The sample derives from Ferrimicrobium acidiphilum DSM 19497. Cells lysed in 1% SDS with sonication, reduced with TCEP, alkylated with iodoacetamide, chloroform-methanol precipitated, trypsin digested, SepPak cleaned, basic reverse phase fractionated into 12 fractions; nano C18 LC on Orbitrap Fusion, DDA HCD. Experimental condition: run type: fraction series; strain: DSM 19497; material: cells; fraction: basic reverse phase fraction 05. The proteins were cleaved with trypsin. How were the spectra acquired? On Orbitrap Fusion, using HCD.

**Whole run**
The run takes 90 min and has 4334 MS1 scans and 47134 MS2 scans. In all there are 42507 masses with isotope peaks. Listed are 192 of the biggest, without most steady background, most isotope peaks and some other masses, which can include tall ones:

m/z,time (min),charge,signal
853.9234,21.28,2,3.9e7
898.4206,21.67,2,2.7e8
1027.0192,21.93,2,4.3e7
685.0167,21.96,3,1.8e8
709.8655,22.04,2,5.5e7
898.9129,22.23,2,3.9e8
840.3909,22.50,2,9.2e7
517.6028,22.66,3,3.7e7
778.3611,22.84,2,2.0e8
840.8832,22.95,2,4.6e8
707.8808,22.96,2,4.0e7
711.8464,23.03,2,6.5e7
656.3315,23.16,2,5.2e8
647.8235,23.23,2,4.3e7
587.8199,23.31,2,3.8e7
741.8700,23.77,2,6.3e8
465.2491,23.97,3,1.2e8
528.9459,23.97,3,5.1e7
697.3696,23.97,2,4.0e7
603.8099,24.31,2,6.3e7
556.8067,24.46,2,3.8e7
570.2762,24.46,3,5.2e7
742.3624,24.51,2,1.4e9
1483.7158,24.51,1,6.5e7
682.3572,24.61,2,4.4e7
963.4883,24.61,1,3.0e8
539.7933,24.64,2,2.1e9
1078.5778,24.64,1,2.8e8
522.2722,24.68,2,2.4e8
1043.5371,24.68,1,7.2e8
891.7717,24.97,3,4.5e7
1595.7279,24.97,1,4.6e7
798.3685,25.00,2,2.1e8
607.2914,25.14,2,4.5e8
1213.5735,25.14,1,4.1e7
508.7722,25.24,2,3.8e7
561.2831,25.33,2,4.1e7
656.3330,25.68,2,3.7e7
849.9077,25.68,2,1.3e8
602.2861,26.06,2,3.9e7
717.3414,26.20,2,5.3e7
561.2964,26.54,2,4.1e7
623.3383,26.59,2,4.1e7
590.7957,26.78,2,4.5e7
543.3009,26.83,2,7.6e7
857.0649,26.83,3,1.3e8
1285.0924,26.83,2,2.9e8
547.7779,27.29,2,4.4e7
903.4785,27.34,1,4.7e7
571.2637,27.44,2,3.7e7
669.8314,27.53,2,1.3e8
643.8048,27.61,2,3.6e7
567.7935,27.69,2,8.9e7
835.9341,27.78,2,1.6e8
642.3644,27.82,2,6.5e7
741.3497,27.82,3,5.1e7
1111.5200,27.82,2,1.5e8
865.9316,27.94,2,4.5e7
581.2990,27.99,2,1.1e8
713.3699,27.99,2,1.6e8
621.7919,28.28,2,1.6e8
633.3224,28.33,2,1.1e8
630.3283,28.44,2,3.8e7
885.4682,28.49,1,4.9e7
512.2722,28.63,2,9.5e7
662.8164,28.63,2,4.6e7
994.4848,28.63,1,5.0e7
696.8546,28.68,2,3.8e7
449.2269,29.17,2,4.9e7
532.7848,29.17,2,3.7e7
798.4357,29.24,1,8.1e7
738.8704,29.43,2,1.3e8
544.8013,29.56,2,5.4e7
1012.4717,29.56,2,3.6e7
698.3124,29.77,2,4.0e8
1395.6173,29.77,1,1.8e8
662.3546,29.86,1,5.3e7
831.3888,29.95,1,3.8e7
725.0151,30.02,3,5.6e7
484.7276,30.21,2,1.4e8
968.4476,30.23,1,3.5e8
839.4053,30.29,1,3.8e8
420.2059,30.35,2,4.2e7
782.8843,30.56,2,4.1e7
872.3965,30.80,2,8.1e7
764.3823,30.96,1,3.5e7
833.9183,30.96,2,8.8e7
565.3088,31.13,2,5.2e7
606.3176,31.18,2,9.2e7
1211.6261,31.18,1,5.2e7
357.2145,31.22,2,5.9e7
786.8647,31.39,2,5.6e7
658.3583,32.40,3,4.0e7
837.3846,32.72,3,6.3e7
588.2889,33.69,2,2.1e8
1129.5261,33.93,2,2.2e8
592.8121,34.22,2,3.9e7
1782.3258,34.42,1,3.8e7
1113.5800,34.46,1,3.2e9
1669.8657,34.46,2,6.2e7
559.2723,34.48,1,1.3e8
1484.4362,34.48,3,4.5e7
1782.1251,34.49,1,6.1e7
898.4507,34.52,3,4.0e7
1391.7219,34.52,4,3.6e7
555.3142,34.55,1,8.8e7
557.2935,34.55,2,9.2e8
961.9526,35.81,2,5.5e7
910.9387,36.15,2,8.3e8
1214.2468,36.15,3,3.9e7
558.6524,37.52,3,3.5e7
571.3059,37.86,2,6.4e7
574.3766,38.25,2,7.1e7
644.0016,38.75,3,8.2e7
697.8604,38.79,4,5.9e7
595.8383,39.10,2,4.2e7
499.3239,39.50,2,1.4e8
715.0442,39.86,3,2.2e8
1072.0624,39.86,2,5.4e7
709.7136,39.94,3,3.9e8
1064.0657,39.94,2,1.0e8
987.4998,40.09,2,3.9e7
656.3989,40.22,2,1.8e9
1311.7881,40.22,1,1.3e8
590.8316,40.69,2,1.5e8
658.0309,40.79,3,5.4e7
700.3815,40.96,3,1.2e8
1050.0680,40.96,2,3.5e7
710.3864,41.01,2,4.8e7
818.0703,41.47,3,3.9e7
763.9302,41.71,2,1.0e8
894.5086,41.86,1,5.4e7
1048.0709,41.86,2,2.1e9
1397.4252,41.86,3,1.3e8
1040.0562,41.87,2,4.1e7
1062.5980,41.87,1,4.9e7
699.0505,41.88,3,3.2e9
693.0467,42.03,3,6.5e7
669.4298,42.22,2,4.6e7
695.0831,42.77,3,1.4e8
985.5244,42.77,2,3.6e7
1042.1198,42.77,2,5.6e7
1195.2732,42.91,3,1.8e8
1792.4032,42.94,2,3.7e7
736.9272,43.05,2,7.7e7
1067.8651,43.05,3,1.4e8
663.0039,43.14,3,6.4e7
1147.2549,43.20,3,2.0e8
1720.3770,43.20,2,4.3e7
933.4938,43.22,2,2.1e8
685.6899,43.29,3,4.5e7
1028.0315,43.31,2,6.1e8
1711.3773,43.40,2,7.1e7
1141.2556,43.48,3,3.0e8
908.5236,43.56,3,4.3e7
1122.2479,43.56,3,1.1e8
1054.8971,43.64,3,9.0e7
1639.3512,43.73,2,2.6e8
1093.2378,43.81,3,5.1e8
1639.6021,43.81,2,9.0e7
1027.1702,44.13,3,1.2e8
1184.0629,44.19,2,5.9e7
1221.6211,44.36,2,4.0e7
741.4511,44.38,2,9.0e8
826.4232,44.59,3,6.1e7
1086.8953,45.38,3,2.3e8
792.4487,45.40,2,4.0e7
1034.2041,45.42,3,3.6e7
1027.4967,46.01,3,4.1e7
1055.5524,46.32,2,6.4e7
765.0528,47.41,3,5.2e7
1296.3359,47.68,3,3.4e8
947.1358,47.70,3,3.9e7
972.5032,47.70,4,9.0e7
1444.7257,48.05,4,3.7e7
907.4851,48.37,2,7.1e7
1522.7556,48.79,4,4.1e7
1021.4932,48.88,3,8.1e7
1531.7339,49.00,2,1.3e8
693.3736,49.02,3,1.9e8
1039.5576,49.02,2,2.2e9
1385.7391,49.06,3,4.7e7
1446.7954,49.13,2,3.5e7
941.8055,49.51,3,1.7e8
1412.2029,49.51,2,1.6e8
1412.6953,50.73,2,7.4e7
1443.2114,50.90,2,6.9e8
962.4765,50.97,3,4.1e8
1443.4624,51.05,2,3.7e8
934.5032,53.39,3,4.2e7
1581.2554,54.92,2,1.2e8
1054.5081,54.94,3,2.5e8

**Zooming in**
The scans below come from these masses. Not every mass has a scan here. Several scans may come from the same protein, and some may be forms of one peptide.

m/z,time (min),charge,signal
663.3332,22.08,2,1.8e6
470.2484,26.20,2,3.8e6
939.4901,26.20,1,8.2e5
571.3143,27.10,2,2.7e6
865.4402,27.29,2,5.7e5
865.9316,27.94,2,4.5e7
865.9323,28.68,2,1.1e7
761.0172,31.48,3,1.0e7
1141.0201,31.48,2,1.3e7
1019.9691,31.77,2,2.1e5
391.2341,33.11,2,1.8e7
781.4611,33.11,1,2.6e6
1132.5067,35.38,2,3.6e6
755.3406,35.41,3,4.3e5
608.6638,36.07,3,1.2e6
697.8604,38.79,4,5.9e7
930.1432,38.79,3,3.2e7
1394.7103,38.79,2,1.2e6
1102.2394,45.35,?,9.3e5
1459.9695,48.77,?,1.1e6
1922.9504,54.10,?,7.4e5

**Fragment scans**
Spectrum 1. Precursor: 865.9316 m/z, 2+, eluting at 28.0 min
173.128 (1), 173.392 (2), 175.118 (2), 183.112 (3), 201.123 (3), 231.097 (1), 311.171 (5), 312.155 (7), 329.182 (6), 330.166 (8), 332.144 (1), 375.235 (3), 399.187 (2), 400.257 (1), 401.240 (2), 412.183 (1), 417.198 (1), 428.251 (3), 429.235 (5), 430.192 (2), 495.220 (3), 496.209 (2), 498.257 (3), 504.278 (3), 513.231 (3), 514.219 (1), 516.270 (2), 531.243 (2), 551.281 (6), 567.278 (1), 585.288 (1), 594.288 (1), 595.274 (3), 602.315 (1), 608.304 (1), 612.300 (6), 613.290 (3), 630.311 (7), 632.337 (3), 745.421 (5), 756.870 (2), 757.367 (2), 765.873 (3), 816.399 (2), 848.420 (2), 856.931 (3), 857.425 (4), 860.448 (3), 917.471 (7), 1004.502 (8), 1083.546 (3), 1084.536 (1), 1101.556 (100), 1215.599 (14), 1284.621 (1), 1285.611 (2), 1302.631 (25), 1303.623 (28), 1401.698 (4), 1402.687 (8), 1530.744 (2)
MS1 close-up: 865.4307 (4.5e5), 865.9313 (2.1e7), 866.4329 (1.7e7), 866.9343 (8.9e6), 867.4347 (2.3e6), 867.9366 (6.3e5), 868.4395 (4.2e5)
Proposed sequence: VTQ[Deamidated]VSNPSGDLQESIR
ID confidence: very likely
Source protein: Cell shape-determining protein MreC (mreC, A0A0D8FXX3)
Matched peaks: 175.118 is y1, 375.235 is y3, 504.278 is y4, 632.337 is y5, 745.421 is y6, 860.448 is y7, 917.471 is y8, 1004.502 is y9, 1101.556 is y10, 551.281 is y10^2, 1215.599 is y11, 608.304 is y11^2, 1302.631 is y12, 1401.698 is y13, 1530.744 is y14, 765.873 is y14^2, 816.399 is y15^2, 201.123 is b2, 330.166 is b3, 429.235 is b4, 516.270 is b5, 630.311 is b6, 1083.546 is y10-18, 1084.536 is y10-17, 1284.621 is y12-18, 1285.611 is y12-17, 756.870 is y14-18^2, 757.367 is y14-17^2, 183.112 is b2-18, 312.155 is b3-18, 498.257 is b5-18, 612.300 is b6-18, 613.290 is b6-17, 173.128 is a2, 401.240 is a4, 602.315 is a6, 856.931 is precursor-18^2, 857.425 is precursor-17^2, 231.097 is internal TQ[Deamidated], 417.198 is internal TQ[Deamidated]VS, 430.192 is internal Q[Deamidated]VSN

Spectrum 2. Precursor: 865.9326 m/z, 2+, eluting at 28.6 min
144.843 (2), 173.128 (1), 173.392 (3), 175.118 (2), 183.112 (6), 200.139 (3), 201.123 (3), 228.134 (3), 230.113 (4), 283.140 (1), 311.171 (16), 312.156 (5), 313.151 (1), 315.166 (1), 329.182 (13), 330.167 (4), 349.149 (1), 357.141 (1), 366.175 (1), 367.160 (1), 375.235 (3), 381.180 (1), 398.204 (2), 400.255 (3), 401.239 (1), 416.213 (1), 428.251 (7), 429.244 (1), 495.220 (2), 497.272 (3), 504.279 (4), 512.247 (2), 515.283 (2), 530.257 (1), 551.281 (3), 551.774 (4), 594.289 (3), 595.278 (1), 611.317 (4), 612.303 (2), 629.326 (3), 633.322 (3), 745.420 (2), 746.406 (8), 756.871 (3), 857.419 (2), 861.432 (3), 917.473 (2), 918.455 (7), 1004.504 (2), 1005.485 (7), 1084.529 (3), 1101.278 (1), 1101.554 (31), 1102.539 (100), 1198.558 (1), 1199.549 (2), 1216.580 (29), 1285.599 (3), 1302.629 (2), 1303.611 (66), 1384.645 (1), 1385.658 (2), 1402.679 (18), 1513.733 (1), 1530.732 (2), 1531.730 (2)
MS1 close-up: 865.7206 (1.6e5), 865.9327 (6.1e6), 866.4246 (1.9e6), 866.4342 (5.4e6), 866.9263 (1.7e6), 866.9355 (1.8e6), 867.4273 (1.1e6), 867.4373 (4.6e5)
Same precursor as scan 1. A modification may sit on another residue here, which would move the fragments between the two sites. Shared peaks include that scan's b2, y1, y3, y4 and y14.
Proposed sequence: VTQVSNPSGDLQ[Deamidated]ESIR
ID confidence: near certain
Source protein: Cell shape-determining protein MreC (mreC, A0A0D8FXX3)
Matched peaks: 175.118 is y1, 375.235 is y3, 504.279 is y4, 633.322 is y5, 746.406 is y6, 861.432 is y7, 918.455 is y8, 1005.485 is y9, 1102.539 is y10, 551.774 is y10^2, 1216.580 is y11, 1303.611 is y12, 1402.679 is y13, 1530.732 is y14, 201.123 is b2, 329.182 is b3, 428.251 is b4, 515.283 is b5, 629.326 is b6, 1084.529 is y10-18, 1199.549 is y11-17, 1285.599 is y12-18, 1385.658 is y13-17, 756.871 is y14-18^2, 183.112 is b2-18, 311.171 is b3-18, 312.156 is b3-17, 497.272 is b5-18, 611.317 is b6-18, 612.303 is b6-17, 173.128 is a2, 400.255 is a4, 857.419 is precursor-17^2, 200.139 is internal QV-28, 228.134 is internal QV, 230.113 is internal TQ, 315.166 is internal QVS, 330.167 is internal ESI, 357.141 is internal PSGD, 398.204 is internal VSNP, 416.213 is internal TQVS, 1531.730 is y14+i

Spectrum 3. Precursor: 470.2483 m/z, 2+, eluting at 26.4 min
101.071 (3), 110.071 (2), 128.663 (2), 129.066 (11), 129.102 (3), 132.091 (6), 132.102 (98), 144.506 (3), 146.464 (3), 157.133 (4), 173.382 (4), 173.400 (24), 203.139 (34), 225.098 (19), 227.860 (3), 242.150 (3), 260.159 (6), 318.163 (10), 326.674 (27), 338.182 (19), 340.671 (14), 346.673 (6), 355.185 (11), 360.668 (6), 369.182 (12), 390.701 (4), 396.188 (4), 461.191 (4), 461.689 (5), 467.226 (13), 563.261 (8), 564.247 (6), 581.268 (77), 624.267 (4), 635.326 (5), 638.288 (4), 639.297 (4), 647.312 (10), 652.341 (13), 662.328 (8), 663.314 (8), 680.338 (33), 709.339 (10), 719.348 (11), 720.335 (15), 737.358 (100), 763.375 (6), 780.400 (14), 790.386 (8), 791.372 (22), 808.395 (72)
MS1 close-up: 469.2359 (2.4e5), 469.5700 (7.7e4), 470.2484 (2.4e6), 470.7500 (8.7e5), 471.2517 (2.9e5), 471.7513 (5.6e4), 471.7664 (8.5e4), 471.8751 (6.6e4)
Proposed sequence: SHLENVGAL
ID confidence: near certain
Source protein: Cell shape-determining protein MreC (mreC, A0A0D8FXX3)
Matched peaks: 132.102 is y1, 203.139 is y2, 260.159 is y3, 225.098 is b2, 338.182 is b3, 467.226 is b4, 581.268 is b5, 680.338 is b6, 340.671 is b6^2, 737.358 is b7, 369.182 is b7^2, 808.395 is b8, 242.150 is y3-18, 563.261 is b5-18, 564.247 is b5-17, 662.328 is b6-18, 663.314 is b6-17, 719.348 is b7-18, 720.335 is b7-17, 360.668 is b7-17^2, 790.386 is b8-18, 791.372 is b8-17, 396.188 is b8-17^2, 652.341 is a6, 780.400 is a8, 101.071 is internal GA-28, 129.066 is internal GA, 110.071 is immonium H

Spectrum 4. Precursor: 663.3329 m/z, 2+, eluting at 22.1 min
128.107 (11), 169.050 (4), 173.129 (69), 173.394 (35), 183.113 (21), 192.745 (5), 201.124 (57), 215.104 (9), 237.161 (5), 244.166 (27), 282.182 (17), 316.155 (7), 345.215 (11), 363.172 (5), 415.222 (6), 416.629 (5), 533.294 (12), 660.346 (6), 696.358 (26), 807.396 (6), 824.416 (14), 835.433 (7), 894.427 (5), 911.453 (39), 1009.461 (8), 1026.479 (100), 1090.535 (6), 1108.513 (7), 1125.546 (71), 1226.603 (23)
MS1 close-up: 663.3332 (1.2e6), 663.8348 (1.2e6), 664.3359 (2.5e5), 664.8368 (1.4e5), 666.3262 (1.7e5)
Proposed sequence: VTVDSQYTSTPK
ID confidence: near certain
Source protein: DUF8094 domain-containing protein (FEAC_28360, A0A0D8FQL1)
Matched peaks: 244.166 is y2, 345.215 is y3, 533.294 is y5, 696.358 is y6, 824.416 is y7, 911.453 is y8, 1026.479 is y9, 1125.546 is y10, 1226.603 is y11, 201.124 is b2, 415.222 is b4, 894.427 is b8, 807.396 is y7-17, 1009.461 is y9-17, 1108.513 is y10-17, 183.113 is b2-18, 282.182 is b3-18, 173.129 is a2, 215.104 is internal VD

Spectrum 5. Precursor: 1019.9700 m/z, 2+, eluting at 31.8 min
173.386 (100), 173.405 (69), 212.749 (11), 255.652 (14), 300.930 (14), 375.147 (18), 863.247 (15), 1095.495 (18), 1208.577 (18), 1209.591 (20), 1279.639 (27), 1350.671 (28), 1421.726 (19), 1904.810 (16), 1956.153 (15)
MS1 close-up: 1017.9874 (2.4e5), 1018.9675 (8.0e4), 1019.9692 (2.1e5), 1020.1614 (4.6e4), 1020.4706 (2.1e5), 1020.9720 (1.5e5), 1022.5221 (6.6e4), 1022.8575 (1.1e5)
Proposed sequence: SDEQGTAAAIDNTDFQLSR
ID confidence: very likely
Source protein: DUF8094 domain-containing protein (FEAC_28360, A0A0D8FQL1)
Matched peaks: 1095.495 is y9, 1208.577 is y10, 1279.639 is y11, 1350.671 is y12, 1421.726 is y13

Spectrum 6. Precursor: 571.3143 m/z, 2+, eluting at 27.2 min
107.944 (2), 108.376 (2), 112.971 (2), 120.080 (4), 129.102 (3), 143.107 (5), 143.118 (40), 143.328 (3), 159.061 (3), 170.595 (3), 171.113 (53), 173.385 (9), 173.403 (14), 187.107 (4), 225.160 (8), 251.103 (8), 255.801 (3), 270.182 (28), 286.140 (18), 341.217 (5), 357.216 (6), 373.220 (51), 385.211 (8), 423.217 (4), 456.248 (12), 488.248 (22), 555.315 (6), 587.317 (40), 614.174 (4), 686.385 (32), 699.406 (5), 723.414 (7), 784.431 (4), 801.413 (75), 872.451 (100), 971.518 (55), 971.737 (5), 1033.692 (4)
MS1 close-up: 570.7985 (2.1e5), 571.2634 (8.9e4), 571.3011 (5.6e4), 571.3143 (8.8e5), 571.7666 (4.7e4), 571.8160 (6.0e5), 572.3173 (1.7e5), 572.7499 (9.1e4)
Proposed sequence: AVVADVVN[Deamidated]PTR
ID confidence: near certain
Source protein: Cell shape-determining protein MreC (mreC, A0A0D8FXX3)
Matched peaks: 373.220 is y3, 488.248 is y4, 587.317 is y5, 686.385 is y6, 801.413 is y7, 872.451 is y8, 971.518 is y9, 171.113 is b2, 270.182 is b3, 341.217 is b4, 456.248 is b5, 555.315 is b6, 143.118 is a2, 286.140 is internal VAD, 385.211 is internal VVAD

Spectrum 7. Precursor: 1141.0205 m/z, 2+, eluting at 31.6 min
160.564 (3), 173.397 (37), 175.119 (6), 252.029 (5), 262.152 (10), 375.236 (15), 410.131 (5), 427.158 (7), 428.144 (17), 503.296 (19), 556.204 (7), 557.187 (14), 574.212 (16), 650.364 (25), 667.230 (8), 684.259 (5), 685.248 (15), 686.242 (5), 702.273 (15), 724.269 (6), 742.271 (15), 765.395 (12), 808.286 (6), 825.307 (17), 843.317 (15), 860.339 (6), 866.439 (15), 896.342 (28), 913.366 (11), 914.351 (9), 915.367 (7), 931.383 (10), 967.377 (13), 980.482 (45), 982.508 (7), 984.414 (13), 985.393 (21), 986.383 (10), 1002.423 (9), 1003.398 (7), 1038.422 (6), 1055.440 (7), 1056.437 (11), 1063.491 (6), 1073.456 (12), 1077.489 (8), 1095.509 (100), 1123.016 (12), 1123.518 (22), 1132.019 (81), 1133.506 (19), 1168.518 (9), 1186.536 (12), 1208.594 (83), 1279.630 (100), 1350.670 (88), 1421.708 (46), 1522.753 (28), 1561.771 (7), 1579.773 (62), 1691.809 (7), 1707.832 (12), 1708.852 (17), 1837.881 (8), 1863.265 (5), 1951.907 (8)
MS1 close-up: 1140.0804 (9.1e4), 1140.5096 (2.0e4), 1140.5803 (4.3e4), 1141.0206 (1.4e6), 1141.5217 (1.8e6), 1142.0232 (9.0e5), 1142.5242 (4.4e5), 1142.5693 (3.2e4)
Against scan 5, the neutral mass is about 242.10 Da heavier. Shared peaks include scan 5's y9, y10, y11, y12 and y13.
Proposed sequence: QNSDEQGTAAAIDNTDFQLSR
ID confidence: near certain
Source protein: DUF8094 domain-containing protein (FEAC_28360, A0A0D8FQL1)
Matched peaks: 175.119 is y1, 262.152 is y2, 375.236 is y3, 503.296 is y4, 650.364 is y5, 765.395 is y6, 866.439 is y7, 980.482 is y8, 1095.509 is y9, 1208.594 is y10, 1279.630 is y11, 1350.670 is y12, 1421.708 is y13, 1522.753 is y14, 1579.773 is y15, 1707.832 is y16, 1951.907 is y18, 574.212 is b5, 702.273 is b6, 860.339 is b8, 931.383 is b9, 1002.423 is b10, 1073.456 is b11, 1186.536 is b12, 1561.771 is y15-18, 427.158 is b4-18, 428.144 is b4-17, 556.204 is b5-18, 557.187 is b5-17, 684.259 is b6-18, 685.248 is b6-17, 742.271 is b7-17, 843.317 is b8-17, 913.366 is b9-18, 914.351 is b9-17, 984.414 is b10-18, 985.393 is b10-17, 1055.440 is b11-18, 1168.518 is b12-18, 1132.019 is precursor-18^2

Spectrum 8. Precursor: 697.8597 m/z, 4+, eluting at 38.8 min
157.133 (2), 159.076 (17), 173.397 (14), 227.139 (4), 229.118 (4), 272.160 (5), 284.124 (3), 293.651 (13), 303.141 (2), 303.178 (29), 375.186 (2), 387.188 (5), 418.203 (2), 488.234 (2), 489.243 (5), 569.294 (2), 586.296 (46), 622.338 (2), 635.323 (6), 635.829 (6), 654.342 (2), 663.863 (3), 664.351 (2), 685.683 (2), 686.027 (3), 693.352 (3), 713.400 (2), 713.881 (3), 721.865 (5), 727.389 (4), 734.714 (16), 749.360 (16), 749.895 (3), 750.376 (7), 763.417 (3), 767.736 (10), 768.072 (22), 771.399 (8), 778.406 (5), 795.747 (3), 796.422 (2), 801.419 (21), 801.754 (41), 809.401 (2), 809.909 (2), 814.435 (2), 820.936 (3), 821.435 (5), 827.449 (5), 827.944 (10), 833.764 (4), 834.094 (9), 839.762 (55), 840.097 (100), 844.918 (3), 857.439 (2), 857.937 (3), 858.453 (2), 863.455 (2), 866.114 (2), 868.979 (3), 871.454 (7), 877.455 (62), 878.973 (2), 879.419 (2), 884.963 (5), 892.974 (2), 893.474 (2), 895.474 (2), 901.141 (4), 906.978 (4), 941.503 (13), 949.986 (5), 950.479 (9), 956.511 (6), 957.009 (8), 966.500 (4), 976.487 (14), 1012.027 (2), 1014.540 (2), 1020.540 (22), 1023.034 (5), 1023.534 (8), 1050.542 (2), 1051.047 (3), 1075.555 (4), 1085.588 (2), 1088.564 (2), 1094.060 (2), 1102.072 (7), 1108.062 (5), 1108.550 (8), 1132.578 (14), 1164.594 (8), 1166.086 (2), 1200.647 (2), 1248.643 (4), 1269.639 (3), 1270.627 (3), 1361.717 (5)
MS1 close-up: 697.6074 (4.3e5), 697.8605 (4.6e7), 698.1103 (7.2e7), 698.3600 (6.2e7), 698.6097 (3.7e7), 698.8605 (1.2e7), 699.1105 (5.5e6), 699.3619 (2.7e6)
Proposed sequence: SALDTVFRPLANAYHGVVQYPADQR
ID confidence: near certain
Source protein: Cell shape-determining protein MreC (mreC, A0A0D8FXX3)
Matched peaks: 303.178 is y2, 418.203 is y3, 489.243 is y4, 586.296 is y5, 293.651 is y5^2, 749.360 is y6, 375.186 is y6^2, 976.487 is y8, 1075.555 is y9, 1132.578 is y10, 1269.639 is y11, 635.323 is y11^2, 809.401 is y14^2, 844.918 is y15^2, 949.986 is y17^2, 685.683 is y18^3, 734.714 is y19^3, 767.736 is y20^3, 801.419 is y21^3, 839.762 is y22^3, 877.455 is y23^3, 901.141 is y24^3, 159.076 is b2, 272.160 is b3, 387.188 is b4, 488.234 is b5, 857.439 is b16^2, 906.978 is b17^2, 956.511 is b18^2, 1020.540 is b19^2, 1102.072 is b20^2, 569.294 is b6-18, 1012.027 is b19-17^2, 693.352 is precursor-18^4, 229.118 is internal LD, 284.124 is internal PAD, 635.829 is y11^2+i, 768.072 is y20^3+i, 801.754 is y21^3+i, 809.909 is y14^2+i, 840.097 is y22^3+i, 857.937 is b16^2+i, 957.009 is b18^2+i

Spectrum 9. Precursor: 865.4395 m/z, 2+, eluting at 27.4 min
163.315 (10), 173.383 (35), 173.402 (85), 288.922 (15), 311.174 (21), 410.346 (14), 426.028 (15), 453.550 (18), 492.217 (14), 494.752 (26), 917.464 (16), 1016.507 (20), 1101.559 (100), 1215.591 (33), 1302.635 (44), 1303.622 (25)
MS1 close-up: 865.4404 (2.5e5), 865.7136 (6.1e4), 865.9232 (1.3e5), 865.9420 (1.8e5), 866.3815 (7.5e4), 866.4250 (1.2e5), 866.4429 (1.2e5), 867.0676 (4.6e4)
Against scan 1, the neutral mass is about 0.98 Da lighter. Shared peaks include scan 1's y8, y10, y11 and y12.
Proposed sequence: VTQVSNPSGDLQESIR
ID confidence: very likely
Source protein: Cell shape-determining protein MreC (mreC, A0A0D8FXX3)
Matched peaks: 917.464 is y8, 1101.559 is y10, 1215.591 is y11, 1302.635 is y12, 311.174 is b3-18

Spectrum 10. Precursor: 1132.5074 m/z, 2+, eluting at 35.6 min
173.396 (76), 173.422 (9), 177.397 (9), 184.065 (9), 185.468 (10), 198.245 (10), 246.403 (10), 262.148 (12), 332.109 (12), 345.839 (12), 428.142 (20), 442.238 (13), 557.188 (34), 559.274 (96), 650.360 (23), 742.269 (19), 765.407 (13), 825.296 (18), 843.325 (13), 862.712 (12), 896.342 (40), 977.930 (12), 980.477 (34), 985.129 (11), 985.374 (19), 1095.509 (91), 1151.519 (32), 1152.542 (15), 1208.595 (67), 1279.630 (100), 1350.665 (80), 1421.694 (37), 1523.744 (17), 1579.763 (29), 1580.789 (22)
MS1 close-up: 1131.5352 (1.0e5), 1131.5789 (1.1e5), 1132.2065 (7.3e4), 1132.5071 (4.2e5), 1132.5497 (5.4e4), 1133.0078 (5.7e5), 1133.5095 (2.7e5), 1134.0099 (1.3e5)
Against scan 7, this peptide measures about 17.03 Da lighter. Recurring here: that scan's y5, y8, y9, y10, y11, y12, y13 and y15. Shifted by that mass: that scan's b5 to 557.188, b8 to 843.325, b10 to 985.374.
Proposed sequence: [Gln->pyro-Glu]-QNSDEQGTAAAIDNTDFQLSR
ID confidence: near certain
Source protein: DUF8094 domain-containing protein (FEAC_28360, A0A0D8FQL1)
Matched peaks: 262.148 is y2, 650.360 is y5, 980.477 is y8, 1095.509 is y9, 1208.595 is y10, 1279.630 is y11, 1350.665 is y12, 1421.694 is y13, 1579.763 is y15, 428.142 is b4, 557.188 is b5, 742.269 is b7, 843.325 is b8, 985.374 is b10, 825.296 is b8-18, 896.342 is b9-18, 1151.519 is b12-18, 332.109 is internal SDE

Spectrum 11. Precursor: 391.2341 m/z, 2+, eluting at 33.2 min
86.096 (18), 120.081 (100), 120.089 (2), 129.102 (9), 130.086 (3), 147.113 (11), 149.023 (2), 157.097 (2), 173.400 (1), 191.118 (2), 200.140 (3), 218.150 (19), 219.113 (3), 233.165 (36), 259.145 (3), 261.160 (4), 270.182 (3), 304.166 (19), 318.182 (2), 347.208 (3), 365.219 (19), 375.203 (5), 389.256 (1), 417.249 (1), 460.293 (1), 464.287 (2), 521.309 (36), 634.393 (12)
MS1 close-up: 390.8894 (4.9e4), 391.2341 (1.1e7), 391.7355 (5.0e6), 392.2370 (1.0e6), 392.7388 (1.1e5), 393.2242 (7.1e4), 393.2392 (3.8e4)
Proposed sequence: FLGVFAK
ID confidence: near certain
Source protein: DUF8094 domain-containing protein (FEAC_28360, A0A0D8FQL1)
Matched peaks: 147.113 is y1, 218.150 is y2, 365.219 is y3, 464.287 is y4, 521.309 is y5, 634.393 is y6, 261.160 is b2, 318.182 is b3, 417.249 is b4, 129.102 is y1-18, 130.086 is y1-17, 200.140 is y2-18, 347.208 is y3-18, 233.165 is a2, 389.256 is a4, 157.097 is internal GV, 191.118 is internal FA-28, 219.113 is internal FA, 270.182 is internal LGV, 304.166 is internal GVF, 375.203 is internal GVFA, 86.096 is immonium L/I, 120.081 is immonium F

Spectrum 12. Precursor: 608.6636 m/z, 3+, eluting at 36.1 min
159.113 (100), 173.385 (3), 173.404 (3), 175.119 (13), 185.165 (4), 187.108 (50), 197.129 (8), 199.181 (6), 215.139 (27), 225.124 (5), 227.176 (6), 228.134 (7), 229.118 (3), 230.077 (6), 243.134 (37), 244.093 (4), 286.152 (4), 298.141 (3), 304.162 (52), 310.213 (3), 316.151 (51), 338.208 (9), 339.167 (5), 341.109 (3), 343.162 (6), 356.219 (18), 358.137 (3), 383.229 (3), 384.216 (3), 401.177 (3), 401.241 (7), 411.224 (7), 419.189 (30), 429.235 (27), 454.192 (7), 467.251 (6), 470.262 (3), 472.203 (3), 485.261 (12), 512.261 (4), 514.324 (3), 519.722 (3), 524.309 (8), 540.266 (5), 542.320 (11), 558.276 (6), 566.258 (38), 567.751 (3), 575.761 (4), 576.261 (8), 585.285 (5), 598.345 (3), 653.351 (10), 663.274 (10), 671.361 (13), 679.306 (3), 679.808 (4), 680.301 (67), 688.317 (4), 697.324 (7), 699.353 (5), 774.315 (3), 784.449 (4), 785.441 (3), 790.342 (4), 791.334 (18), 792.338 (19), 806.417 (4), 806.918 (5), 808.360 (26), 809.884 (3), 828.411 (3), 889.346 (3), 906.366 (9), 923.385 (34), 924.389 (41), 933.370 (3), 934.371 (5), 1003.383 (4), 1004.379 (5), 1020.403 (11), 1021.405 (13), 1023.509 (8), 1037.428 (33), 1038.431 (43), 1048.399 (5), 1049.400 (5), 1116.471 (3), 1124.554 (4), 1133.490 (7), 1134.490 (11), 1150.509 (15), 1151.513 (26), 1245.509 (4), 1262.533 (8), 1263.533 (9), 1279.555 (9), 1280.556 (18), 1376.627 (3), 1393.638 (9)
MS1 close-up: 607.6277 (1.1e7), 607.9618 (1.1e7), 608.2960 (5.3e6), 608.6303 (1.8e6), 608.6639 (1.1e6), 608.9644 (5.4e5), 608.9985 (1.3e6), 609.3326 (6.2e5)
Proposed sequence: LVTLSSVTPWISNHGGR
ID confidence: very likely
Source protein: (S)-mandelate dehydrogenase (mdlB1, A0A0D8FUZ0)
Matched peaks: 175.119 is y1, 540.266 is y5, 1023.509 is y9, 512.261 is y9^2, 1124.554 is y10, 699.353 is y13^2, 806.417 is y15^2, 514.324 is b5, 185.165 is a2, 806.918 is y15^2+i
Looks chimeric with: SVEILELNDQNFDER, 3+, precursor 607.63. Ions: 187.108 is b2, 304.162 is y2, 316.151 is b3, 419.189 is y3, 429.235 is b4, 542.320 is b5, 566.258 is y4, 671.361 is b6, 680.301 is y5, 784.449 is b7, 808.360 is y6, 923.385 is y7, 1037.428 is y8, 1150.509 is y9, 1279.555 is y10

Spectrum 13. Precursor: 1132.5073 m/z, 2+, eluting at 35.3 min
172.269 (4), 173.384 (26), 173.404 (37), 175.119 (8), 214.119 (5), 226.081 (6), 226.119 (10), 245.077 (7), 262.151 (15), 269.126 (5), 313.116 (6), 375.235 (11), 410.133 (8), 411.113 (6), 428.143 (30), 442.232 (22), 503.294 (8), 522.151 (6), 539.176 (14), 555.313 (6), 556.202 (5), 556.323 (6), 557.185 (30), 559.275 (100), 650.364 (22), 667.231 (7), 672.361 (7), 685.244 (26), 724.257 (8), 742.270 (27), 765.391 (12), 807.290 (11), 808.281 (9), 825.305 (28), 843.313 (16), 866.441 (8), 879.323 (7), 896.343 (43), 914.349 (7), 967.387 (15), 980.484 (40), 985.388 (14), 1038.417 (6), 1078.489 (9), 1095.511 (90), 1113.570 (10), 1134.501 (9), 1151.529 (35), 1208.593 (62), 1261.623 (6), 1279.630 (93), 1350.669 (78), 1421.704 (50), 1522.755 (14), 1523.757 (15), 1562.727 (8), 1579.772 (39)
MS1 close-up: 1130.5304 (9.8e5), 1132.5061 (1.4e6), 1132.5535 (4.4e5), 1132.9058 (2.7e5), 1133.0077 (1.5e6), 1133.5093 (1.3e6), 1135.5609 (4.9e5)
The same precursor as scan 10 and at about the same time. Shared peaks include scan 10's y5, y8, y9, y10, y11, y12, y13 and y15.
Proposed sequence: [Gln->pyro-Glu]-QNSDEQGTAAAIDNTDFQLSR
ID confidence: near certain
Source protein: DUF8094 domain-containing protein (FEAC_28360, A0A0D8FQL1)
Matched peaks: 175.119 is y1, 262.151 is y2, 375.235 is y3, 503.294 is y4, 650.364 is y5, 765.391 is y6, 866.441 is y7, 980.484 is y8, 1095.511 is y9, 1208.593 is y10, 1279.630 is y11, 1350.669 is y12, 1421.704 is y13, 1522.755 is y14, 1579.772 is y15, 226.081 is b2, 313.116 is b3, 428.143 is b4, 557.185 is b5, 685.244 is b6, 742.270 is b7, 843.313 is b8, 914.349 is b9, 985.388 is b10, 1078.489 is y9-17, 1261.623 is y11-18, 410.133 is b4-18, 411.113 is b4-17, 539.176 is b5-18, 667.231 is b6-18, 724.257 is b7-18, 825.305 is b8-18, 896.343 is b9-18, 967.387 is b10-18, 1038.417 is b11-18, 214.119 is internal AAA, 245.077 is internal DE, 1523.757 is y14+i

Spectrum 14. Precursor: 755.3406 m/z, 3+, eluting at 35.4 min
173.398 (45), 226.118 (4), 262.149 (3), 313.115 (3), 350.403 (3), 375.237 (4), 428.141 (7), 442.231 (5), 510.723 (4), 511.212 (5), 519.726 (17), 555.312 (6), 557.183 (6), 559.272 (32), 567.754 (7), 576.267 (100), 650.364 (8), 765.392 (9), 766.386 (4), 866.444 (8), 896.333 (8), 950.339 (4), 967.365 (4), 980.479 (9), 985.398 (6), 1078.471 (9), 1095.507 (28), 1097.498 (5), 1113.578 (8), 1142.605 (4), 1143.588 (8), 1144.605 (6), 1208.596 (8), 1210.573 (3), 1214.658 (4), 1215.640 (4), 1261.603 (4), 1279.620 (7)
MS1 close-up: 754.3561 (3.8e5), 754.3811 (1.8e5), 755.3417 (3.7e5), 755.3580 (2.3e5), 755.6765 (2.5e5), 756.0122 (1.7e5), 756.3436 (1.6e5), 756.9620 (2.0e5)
Same neutral mass as scan 13, in a different charge state and at about the same time. The peaks in common include that scan's y3, y5, y6, y7, y8, y9, y10 and y11.
Proposed sequence: [Gln->pyro-Glu]-QNSDEQGTAAAIDNTDFQLSR
ID confidence: near certain
Source protein: DUF8094 domain-containing protein (FEAC_28360, A0A0D8FQL1)
Matched peaks: 262.149 is y2, 375.237 is y3, 650.364 is y5, 765.392 is y6, 866.444 is y7, 980.479 is y8, 1095.507 is y9, 1208.596 is y10, 1279.620 is y11, 313.115 is b3, 428.141 is b4, 557.183 is b5, 985.398 is b10, 1078.471 is y9-17, 1261.603 is y11-18, 896.333 is b9-18, 967.365 is b10-18

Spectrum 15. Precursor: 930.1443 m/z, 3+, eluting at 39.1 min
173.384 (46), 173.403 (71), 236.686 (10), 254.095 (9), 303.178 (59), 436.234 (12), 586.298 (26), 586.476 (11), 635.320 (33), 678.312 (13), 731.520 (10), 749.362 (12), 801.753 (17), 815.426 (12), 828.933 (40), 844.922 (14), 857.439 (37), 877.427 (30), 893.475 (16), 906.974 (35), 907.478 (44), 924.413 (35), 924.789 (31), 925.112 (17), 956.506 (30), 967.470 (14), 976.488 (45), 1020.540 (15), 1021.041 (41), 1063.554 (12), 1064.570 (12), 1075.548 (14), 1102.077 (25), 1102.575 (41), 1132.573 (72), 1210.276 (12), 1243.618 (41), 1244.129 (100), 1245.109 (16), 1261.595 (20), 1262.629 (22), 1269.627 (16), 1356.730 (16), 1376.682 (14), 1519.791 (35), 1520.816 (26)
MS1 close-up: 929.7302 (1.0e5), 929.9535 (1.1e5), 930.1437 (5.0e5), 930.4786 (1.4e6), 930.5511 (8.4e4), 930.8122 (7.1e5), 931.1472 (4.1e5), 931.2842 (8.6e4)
Same neutral mass as scan 8, at another charge and at about the same time. Recurring here: that scan's y5, y6, y8, y9, y10, y11, y11^2 and y15^2.
Proposed sequence: SALDTVFRPLANAYHGVVQYPADQR
ID confidence: very likely
Source protein: Cell shape-determining protein MreC (mreC, A0A0D8FXX3)
Matched peaks: 303.178 is y2, 586.298 is y5, 749.362 is y6, 877.427 is y7, 976.488 is y8, 1075.548 is y9, 1132.573 is y10, 1269.627 is y11, 635.320 is y11^2, 844.922 is y15^2, 1356.730 is b13, 1519.791 is b14, 828.933 is b15^2, 857.439 is b16^2, 906.974 is b17^2, 956.506 is b18^2, 1020.540 is b19^2, 1102.077 is b20^2, 1243.618 is b23^2, 907.478 is b17^2+i, 1102.575 is b20^2+i, 1244.129 is b23^2+i

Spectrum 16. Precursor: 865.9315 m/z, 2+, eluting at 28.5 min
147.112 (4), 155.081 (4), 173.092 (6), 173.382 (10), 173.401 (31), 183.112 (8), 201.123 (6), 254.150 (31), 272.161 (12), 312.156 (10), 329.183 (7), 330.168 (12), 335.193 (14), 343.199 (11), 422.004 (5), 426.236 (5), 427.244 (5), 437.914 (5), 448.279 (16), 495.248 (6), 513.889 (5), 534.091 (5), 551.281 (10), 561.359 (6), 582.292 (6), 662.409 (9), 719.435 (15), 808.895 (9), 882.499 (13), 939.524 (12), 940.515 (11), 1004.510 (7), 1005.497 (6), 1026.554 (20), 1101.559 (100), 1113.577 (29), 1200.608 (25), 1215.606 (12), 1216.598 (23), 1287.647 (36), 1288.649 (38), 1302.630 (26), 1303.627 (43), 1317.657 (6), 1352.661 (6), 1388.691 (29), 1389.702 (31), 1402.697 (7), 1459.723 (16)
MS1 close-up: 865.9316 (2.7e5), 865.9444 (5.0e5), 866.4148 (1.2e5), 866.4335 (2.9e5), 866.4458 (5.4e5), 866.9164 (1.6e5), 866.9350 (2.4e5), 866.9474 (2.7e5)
The same precursor as scan 1 and at about the same time. A modification may sit on another residue here, which would move the fragments between the two sites. Shared peaks include that scan's b2, y9, y10 and y10^2.
Proposed sequence: VTQVSN[Deamidated]PSGDLQESIR
ID confidence: toss-up
Other possibilities: VTQ[Deamidated]VSNPSGDLQESIR [long shot]
Source protein: Cell shape-determining protein MreC (mreC, A0A0D8FXX3)
Matched peaks under the best match: 1004.510 is y9, 1101.559 is y10, 551.281 is y10^2, 1216.598 is y11, 1303.627 is y12, 1402.697 is y13, 201.123 is b2, 329.183 is b3, 183.112 is b2-18, 312.156 is b3-17, 330.168 is internal ESI

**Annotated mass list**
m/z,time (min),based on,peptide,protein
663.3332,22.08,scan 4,VTVDSQYTSTPK,DUF8094 domain-containing protein (A0A0D8FQL1)
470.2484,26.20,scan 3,SHLENVGAL,mreC
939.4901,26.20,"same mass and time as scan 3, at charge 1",SHLENVGAL,mreC
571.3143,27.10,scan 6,AVVADVVN[Deamidated]PTR,mreC
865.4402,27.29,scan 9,VTQVSNPSGDLQESIR,mreC
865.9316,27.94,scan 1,VTQ[Deamidated]VSNPSGDLQESIR,mreC
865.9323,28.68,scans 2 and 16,VTQVSNPSGDLQ[Deamidated]ESIR,mreC
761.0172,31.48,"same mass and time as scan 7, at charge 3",QNSDEQGTAAAIDNTDFQLSR,DUF8094 domain-containing protein (A0A0D8FQL1)
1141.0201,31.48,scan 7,QNSDEQGTAAAIDNTDFQLSR,DUF8094 domain-containing protein (A0A0D8FQL1)
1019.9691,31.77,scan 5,SDEQGTAAAIDNTDFQLSR,DUF8094 domain-containing protein (A0A0D8FQL1)
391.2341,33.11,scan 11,FLGVFAK,DUF8094 domain-containing protein (A0A0D8FQL1)
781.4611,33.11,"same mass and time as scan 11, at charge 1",FLGVFAK,DUF8094 domain-containing protein (A0A0D8FQL1)
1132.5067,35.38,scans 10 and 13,[Gln->pyro-Glu]-QNSDEQGTAAAIDNTDFQLSR,DUF8094 domain-containing protein (A0A0D8FQL1)
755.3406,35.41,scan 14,[Gln->pyro-Glu]-QNSDEQGTAAAIDNTDFQLSR,DUF8094 domain-containing protein (A0A0D8FQL1)
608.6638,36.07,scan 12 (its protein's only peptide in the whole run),LVTLSSVTPWISNHGGR,mdlB1 (rests on one peptide)
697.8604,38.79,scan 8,SALDTVFRPLANAYHGVVQYPADQR,mreC
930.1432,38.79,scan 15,SALDTVFRPLANAYHGVVQYPADQR,mreC
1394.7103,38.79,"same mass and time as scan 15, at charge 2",SALDTVFRPLANAYHGVVQYPADQR,mreC
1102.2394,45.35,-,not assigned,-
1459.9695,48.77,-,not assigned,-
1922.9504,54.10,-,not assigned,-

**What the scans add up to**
- Scans 1, 2, 3, 6, 8, 9, 15 and 16: 4 peptides of Cell shape-determining protein MreC (mreC, A0A0D8FXX3). These scans cover residues 39-74, 89-97 and 238-253 of its 277 residues.
- Scans 4, 5, 7, 10, 11, 13 and 14: 4 peptides of DUF8094 domain-containing protein (FEAC_28360, A0A0D8FQL1). These scans cover residues 85-105, 142-153 and 162-168 of its 378 residues.